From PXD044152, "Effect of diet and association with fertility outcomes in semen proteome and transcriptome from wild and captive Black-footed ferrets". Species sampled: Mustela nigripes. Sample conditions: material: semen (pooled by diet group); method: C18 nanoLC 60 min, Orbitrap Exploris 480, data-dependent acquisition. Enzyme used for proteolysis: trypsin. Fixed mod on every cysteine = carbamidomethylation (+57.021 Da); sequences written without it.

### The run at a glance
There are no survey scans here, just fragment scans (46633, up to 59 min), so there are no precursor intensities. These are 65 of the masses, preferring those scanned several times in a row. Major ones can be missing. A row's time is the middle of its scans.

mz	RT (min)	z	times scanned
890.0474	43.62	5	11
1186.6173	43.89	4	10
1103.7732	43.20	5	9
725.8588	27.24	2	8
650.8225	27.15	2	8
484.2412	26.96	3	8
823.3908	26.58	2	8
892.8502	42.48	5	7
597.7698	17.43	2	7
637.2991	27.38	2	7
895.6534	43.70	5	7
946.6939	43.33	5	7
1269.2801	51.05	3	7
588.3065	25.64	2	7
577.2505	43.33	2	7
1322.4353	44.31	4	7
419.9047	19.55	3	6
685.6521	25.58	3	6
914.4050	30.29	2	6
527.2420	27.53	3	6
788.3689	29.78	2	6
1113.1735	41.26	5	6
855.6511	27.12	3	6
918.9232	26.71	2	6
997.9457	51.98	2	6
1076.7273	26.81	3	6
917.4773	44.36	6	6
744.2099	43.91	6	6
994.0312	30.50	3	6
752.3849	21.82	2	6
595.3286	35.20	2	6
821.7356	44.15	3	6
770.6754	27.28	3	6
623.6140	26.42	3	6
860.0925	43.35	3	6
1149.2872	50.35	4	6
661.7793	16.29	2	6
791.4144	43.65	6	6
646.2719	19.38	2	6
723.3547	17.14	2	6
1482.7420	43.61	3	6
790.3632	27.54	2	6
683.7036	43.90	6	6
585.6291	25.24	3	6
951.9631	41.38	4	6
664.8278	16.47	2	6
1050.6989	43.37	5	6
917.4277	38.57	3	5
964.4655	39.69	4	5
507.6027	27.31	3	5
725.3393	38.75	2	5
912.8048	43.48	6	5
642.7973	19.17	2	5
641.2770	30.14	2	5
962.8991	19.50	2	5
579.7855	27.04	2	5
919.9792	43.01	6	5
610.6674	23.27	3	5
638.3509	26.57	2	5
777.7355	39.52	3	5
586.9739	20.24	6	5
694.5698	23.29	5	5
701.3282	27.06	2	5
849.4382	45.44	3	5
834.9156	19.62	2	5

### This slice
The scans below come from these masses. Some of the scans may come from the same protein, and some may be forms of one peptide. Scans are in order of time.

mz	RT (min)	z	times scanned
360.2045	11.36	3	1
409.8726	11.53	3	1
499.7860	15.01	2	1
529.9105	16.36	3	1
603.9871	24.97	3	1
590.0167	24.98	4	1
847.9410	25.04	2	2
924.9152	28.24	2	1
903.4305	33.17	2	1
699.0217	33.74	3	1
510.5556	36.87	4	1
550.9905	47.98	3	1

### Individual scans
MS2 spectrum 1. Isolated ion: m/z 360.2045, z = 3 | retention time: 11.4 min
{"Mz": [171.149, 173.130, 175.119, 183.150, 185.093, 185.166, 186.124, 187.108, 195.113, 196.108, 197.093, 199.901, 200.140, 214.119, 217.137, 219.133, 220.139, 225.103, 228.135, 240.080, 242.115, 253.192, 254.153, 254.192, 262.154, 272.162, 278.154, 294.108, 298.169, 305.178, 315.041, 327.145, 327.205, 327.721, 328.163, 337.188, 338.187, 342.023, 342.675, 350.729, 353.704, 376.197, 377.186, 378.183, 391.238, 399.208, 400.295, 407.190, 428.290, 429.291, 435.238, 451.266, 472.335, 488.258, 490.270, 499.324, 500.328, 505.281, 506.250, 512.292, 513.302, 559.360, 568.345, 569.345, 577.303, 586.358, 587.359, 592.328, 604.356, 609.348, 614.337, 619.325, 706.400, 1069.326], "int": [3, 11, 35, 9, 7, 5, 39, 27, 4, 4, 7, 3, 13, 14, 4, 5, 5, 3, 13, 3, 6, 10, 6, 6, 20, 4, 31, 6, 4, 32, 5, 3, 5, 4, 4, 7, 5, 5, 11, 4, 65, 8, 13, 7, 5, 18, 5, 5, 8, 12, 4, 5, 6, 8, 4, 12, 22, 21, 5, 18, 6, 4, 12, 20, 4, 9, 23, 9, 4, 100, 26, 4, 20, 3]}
Labelled peaks:
175.119,y1
399.208,y3
512.292,y4
609.348,y5
305.178,y5++
706.400,y6
353.704,y6++
187.108,b2
435.238,PLSH internal
Suggested sequence: SVVSPPLSHR (0.98)
From: Sperm head and tail associated protein-like (LOC106003490, A0A8U0T948, Mustela putorius)

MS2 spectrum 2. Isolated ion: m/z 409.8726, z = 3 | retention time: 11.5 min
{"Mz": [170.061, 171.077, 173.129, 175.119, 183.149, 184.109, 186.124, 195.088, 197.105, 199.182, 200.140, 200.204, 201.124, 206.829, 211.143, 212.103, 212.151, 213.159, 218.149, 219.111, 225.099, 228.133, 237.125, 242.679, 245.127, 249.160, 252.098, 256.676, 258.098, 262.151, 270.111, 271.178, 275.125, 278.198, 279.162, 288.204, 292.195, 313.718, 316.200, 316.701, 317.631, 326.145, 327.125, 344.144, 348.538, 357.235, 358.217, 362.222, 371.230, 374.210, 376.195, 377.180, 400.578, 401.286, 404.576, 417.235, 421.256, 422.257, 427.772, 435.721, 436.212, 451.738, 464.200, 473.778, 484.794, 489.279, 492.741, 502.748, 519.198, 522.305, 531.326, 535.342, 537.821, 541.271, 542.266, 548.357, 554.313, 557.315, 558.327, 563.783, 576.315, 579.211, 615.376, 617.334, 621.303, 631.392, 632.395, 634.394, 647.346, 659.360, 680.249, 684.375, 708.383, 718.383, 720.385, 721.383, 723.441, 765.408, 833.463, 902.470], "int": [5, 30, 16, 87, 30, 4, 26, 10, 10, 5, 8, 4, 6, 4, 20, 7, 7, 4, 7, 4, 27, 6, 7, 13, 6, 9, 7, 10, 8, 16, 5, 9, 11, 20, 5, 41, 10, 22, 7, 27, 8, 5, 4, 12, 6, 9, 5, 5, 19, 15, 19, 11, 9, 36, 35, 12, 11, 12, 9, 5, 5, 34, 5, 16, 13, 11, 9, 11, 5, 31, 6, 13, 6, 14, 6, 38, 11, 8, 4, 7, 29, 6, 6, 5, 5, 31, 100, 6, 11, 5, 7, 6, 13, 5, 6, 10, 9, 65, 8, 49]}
Labelled peaks:
175.119,y1
288.204,y2
401.286,y3
548.357,y4
708.383,y5
765.408,y6
902.470,y7
451.738,y7++
563.783,y9++
326.145,b3
680.249,b6
271.178,y2-NH3
531.326,y4-NH3
171.077,b2-H2O
Suggested sequence: TSHHGCFLLR (0.99)
From: Fascin-3 isoform X1 (FSCN3, A0A8U0MH76, Mustela putorius)

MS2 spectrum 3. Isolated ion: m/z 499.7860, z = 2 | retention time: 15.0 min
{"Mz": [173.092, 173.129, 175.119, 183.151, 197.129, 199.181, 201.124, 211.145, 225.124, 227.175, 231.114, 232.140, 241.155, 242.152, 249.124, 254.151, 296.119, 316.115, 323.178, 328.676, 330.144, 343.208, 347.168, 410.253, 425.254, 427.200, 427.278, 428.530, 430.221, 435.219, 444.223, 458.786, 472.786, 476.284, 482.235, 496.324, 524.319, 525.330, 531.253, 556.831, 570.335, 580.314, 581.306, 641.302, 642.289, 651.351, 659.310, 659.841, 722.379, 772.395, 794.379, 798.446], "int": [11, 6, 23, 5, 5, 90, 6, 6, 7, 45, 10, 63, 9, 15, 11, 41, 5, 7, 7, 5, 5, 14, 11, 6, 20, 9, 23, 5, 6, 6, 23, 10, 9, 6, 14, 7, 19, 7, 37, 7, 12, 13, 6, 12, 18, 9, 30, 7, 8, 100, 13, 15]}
Labelled peaks:
175.119,y1
232.140,y2
347.168,y3
444.223,y4
531.253,y5
659.310,y6
772.395,y7
227.175,b2
330.144,y3-NH3
641.302,y6-H2O
642.289,y6-NH3
199.181,a2
242.152,LQ internal
Suggested sequence: IILQSPN(deam)GR (0.99)
From: Fascin-3 isoform X1 (FSCN3, A0A8U0MH76, Mustela putorius)

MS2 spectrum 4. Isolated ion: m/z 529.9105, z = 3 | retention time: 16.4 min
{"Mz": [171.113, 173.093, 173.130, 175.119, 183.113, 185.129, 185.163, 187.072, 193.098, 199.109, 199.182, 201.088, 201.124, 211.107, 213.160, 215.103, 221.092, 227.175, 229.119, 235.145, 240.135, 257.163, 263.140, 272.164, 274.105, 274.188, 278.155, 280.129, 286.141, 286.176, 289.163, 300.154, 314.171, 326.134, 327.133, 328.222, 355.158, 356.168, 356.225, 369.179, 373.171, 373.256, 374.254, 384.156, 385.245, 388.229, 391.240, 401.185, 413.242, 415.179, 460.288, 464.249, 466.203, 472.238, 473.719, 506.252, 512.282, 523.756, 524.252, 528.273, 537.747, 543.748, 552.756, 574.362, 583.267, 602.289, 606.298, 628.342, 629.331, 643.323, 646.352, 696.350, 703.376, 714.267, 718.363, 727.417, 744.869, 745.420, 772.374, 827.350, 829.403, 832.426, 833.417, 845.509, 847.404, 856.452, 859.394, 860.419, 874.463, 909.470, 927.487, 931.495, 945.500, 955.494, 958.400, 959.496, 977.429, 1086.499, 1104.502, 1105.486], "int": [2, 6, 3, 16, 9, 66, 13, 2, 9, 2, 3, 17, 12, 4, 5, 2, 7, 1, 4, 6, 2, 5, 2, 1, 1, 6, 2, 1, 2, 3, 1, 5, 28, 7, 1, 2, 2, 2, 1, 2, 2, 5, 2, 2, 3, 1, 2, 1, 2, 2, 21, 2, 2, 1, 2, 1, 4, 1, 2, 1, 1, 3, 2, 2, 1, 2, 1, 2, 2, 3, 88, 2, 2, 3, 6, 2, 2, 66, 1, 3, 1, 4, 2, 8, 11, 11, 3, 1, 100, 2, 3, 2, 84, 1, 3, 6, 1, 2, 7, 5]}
Labelled peaks:
278.155,y2
391.240,y3
643.323,y5
772.374,y6
859.394,y7
473.719,y8++
524.252,y9++
1104.502,y10
552.756,y10++
602.289,y11++
221.092,b2
384.156,b3
1086.499,y10-H2O
543.748,y10-H2O++
193.098,a2
Suggested sequence: YGYVGTSSEHDLMK isolated at M+1 (0.90)
From: Fascin-3 isoform X1 (FSCN3, A0A8U0MH76, Mustela putorius)

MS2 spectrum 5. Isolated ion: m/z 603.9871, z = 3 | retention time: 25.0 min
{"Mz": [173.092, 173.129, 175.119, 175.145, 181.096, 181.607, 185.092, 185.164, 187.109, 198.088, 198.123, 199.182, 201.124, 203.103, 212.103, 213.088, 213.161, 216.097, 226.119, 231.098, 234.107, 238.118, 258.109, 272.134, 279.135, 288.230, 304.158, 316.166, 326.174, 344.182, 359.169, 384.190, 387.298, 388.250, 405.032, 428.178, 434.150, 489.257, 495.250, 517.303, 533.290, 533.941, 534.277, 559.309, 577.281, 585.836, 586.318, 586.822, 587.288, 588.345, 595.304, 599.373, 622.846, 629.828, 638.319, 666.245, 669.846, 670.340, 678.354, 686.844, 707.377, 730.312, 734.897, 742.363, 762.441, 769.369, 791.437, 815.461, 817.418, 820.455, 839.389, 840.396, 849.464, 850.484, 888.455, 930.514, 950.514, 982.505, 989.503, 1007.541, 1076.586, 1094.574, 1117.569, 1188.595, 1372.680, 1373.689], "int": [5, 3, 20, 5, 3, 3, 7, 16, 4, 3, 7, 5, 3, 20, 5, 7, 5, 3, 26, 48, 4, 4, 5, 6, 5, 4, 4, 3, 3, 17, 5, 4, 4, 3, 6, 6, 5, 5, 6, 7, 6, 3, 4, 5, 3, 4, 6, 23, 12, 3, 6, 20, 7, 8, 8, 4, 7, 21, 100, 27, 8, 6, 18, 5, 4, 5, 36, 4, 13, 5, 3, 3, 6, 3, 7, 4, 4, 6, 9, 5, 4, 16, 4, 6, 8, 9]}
Labelled peaks:
175.119,y1
533.290,y4
670.340,y5
817.418,y6
888.455,y7
989.503,y8
495.250,y8++
1117.569,y9
1188.595,y10
638.319,y11++
1372.680,y12
686.844,y12++
213.161,b2
742.363,y13-NH3++
185.164,a2
384.190,QPSA internal
1373.689,y12 isotope
Suggested sequence: LVPQPSAQTAFHMQVR (0.99)
From: Fascin-3 isoform X1 (FSCN3, A0A8U0MH76, Mustela putorius)

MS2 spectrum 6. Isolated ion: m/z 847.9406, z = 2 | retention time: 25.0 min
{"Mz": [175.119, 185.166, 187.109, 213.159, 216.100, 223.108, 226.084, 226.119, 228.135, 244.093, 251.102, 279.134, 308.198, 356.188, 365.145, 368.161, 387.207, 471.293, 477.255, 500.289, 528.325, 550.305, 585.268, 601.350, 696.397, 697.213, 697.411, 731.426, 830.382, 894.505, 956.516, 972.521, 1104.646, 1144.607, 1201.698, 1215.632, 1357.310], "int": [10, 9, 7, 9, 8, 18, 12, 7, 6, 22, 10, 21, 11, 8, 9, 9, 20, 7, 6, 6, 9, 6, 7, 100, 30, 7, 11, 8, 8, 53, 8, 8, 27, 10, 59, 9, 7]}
Labelled peaks:
471.293,y4
696.397,y7
894.505,y9
1104.646,y11
1201.698,y12
601.350,y12++
251.102,b2
365.145,b3
223.108,a2
216.100,NE-CO internal
226.084,NE-H2O internal
226.119,PQ internal
228.135,QV internal
244.093,NE internal
308.198,PPL internal
Suggested sequence: SYNEPPLPTPAGPQVK (0.90)
From: Sperm head and tail associated protein-like (LOC106003490, A0A8U0T948, Mustela putorius)

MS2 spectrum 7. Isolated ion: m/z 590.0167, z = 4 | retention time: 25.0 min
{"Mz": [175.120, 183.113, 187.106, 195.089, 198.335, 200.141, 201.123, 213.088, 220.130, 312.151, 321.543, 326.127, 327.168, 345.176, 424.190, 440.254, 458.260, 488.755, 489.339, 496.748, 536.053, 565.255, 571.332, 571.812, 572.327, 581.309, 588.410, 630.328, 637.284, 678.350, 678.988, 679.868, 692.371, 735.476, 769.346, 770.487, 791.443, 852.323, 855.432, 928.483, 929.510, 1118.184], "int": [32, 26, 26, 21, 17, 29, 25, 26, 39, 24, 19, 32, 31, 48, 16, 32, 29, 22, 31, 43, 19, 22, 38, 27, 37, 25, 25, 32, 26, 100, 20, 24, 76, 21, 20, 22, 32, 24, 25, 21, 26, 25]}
Labelled peaks:
175.120,y1
692.371,y6
791.443,y7
678.350,y12++
195.089,b2
852.323,b8-H2O
565.255,PCGLH internal
Suggested sequence: GHPMACDTMPCGLHVYSVAPR isolated at M+1 (0.90)
From: Sperm head and tail associated protein-like (LOC106003490, A0A8U0T948, Mustela putorius)

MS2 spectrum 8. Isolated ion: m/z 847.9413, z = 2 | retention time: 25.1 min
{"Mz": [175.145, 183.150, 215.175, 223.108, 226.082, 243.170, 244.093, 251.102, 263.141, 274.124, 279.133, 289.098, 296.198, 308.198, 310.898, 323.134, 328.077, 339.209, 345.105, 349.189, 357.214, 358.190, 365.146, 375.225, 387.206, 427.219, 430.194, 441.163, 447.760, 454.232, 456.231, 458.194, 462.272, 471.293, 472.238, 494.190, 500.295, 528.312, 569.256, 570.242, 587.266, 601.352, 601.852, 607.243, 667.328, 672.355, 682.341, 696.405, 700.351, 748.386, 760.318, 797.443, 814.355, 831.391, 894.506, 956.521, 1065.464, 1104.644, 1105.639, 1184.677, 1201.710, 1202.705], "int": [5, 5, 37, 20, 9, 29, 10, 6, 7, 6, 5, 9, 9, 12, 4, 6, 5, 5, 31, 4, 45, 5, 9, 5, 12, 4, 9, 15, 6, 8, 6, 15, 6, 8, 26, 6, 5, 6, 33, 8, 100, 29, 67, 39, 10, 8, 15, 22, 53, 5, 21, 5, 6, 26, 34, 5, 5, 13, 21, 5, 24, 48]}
Same precursor as scan 6 and at about the same time. Recurring here: that scan's b2, b3, y4, y7, y9, y11 and y12++.
Labelled peaks:
471.293,y4
528.312,y5
696.405,y7
894.506,y9
447.760,y9++
1104.644,y11
601.352,y12++
251.102,b2
365.146,b3
494.190,b4
357.214,y3-NH3
1184.677,y12-NH3
223.108,a2
308.198,PPL internal
Suggested sequence: SYNEPPLPTPAGPQVK (0.99)
From: Sperm head and tail associated protein-like (LOC106003490, A0A8U0T948, Mustela putorius)

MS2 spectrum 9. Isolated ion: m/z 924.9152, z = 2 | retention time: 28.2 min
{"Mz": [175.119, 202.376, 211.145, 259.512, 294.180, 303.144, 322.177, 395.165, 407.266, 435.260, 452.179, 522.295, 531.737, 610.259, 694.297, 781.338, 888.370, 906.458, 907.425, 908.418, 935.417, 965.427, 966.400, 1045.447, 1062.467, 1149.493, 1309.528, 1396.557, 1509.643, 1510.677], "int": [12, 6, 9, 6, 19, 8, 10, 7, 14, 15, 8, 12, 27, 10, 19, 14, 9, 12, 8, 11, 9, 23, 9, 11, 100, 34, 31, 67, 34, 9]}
Labelled peaks:
175.119,y1
694.297,y5
1062.467,y9
531.737,y9++
1149.493,y10
1309.528,y11
1396.557,y12
1509.643,y13
1045.447,y9-NH3
322.177,b3-H2O
435.260,b4-H2O
522.295,b5-H2O
211.145,PI internal
Suggested sequence: EPILSCSPPSSPCFDR (0.99)
From: Sperm head and tail associated protein-like (LOC106003490, A0A8U0T948, Mustela putorius)

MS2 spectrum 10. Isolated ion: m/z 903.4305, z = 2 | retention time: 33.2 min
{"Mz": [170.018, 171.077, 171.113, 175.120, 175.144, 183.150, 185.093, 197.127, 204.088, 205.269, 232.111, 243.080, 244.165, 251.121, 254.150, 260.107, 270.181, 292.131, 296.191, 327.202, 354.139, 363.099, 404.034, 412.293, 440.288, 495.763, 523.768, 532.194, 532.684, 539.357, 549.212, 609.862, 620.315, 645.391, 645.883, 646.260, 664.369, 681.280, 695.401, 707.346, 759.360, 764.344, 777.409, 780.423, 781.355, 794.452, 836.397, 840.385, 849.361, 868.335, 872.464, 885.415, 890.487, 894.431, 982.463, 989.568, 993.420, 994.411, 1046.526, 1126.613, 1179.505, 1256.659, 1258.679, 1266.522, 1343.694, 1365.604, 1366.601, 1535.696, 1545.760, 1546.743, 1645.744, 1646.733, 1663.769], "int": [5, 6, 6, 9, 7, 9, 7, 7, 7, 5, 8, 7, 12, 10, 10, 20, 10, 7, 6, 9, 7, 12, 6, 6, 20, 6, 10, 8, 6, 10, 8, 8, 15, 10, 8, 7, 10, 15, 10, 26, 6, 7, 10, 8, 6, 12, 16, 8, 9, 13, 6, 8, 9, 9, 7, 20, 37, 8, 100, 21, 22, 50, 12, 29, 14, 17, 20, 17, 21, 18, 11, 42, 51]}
Labelled peaks:
175.120,y1
620.315,y5
707.346,y6
836.397,y7
1046.526,y9
523.768,y9++
1256.659,y11
1343.694,y12
1545.760,y14
260.107,b2
646.260,b6
232.111,a2
894.431,prec-NH3++
363.099,CSD internal
Suggested sequence: VCSDSPLPLESPNFSR isolated at M+1 (0.99)
From: Sperm head and tail associated protein-like (LOC106003490, A0A8U0T948, Mustela putorius)

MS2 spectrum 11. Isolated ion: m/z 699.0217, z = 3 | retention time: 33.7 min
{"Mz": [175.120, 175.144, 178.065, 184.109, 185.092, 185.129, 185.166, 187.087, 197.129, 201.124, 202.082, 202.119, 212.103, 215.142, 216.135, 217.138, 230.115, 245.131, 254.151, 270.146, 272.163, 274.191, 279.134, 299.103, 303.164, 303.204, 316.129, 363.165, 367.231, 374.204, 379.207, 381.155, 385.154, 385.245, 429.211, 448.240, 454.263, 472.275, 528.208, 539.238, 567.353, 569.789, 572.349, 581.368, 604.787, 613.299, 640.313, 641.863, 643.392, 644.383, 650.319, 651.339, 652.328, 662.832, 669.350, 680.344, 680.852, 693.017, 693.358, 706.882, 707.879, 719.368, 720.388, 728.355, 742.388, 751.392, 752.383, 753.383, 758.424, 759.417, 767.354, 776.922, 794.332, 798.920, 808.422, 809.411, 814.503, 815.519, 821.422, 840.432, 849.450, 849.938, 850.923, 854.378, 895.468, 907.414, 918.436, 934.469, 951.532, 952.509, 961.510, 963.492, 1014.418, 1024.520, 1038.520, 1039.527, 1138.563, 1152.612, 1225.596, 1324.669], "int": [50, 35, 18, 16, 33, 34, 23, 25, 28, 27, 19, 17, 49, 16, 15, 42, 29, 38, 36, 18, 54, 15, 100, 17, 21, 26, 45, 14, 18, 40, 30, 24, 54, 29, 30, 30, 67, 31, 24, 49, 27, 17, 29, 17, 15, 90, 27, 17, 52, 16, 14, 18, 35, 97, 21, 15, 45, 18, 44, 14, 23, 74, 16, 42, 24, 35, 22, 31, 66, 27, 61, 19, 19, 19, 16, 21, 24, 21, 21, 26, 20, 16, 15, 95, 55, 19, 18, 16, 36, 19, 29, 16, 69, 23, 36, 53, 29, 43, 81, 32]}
Labelled peaks:
175.120,y1
274.191,y2
572.349,y5
643.392,y6
758.424,y7
895.468,y8
448.240,y8++
1024.520,y9
1138.563,y10
569.789,y10++
1225.596,y11
613.299,y11++
1324.669,y12
662.832,y12++
719.368,y13++
840.432,y15++
230.115,b2
604.787,y11-NH3++
212.103,b2-H2O
528.208,b4-NH3
640.313,b5-H2O
753.383,b6-H2O
202.119,a2
693.017,prec-H2O+++
693.358,prec-NH3+++
381.155,NEH internal
429.211,WEI internal
Suggested sequence: QTWEILVSNEHDAQAVVR (0.99)
From: Fascin-3 isoform X1 (FSCN3, A0A8U0MH76, Mustela putorius)

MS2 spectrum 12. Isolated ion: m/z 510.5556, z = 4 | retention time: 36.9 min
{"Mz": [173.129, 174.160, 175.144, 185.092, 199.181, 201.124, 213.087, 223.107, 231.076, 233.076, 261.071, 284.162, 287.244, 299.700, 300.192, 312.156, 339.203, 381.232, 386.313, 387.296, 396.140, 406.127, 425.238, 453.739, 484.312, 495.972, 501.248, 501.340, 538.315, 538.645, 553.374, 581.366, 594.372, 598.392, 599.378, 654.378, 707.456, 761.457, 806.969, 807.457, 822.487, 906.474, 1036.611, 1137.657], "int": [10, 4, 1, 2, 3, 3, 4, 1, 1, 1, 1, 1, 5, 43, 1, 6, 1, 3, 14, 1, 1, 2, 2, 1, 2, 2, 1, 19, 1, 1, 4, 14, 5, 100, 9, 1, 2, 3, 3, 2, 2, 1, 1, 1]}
Labelled peaks:
594.372,y5
707.456,y6
822.487,y7
1036.611,y9
1137.657,y10
806.969,y14++
538.315,y14+++
201.124,b2
173.129,a2
538.645,y14+++ isotope
Suggested sequence: SLIIPLQHTTLDLPRPPK (0.90)
From: Sperm head and tail associated protein-like (LOC106003490, A0A8U0T948, Mustela putorius)

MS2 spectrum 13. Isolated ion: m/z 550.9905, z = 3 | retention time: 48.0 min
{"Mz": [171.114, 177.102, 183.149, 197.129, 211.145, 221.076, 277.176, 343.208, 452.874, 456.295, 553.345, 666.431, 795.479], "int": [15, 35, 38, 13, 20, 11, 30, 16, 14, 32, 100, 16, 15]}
Labelled peaks:
343.208,y3
456.295,y4
553.345,y5
277.176,y5++
666.431,y6
795.479,y7
177.102,a2
183.149,PI-CO internal
211.145,PI internal
Suggested sequence: GFNPILTLELPLAPR (0.90)
From: Sperm head and tail associated protein-like (LOC106003490, A0A8U0T948, Mustela putorius)

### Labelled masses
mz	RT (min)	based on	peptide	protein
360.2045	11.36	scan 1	SVVSPPLSHR	Sperm head and tail associated protein-like (A0A8U0T948)
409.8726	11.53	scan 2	TSHHGCFLLR	FSCN3
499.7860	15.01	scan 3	IILQSPN(deam)GR	FSCN3
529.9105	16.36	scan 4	YGYVGTSSEHDLMK isolated at M+1	FSCN3
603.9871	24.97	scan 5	LVPQPSAQTAFHMQVR	FSCN3
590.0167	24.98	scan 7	GHPMACDTMPCGLHVYSVAPR isolated at M+1	Sperm head and tail associated protein-like (A0A8U0T948)
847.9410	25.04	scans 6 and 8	SYNEPPLPTPAGPQVK	Sperm head and tail associated protein-like (A0A8U0T948)
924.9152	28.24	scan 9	EPILSCSPPSSPCFDR	Sperm head and tail associated protein-like (A0A8U0T948)
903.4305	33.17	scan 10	VCSDSPLPLESPNFSR isolated at M+1	Sperm head and tail associated protein-like (A0A8U0T948)
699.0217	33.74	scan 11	QTWEILVSNEHDAQAVVR	FSCN3
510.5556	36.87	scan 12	SLIIPLQHTTLDLPRPPK	Sperm head and tail associated protein-like (A0A8U0T948)
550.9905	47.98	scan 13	GFNPILTLELPLAPR	Sperm head and tail associated protein-like (A0A8U0T948)

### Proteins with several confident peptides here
- Scans 1, 6, 7, 8, 9, 10, 12 and 13: 7 peptides of Sperm head and tail associated protein-like (LOC106003490, A0A8U0T948, Mustela putorius). These scans cover residues 39-53, 73-88, 144-159, 288-297, 491-506, 524-541 and 703-723 of its 908 residues.
- Scans 2, 3, 4, 5 and 11: 5 peptides of Fascin-3 isoform X1 (FSCN3, A0A8U0MH76, Mustela putorius). These scans cover residues 47-64, 88-97, 204-219, 347-355 and 394-407 of its 543 residues.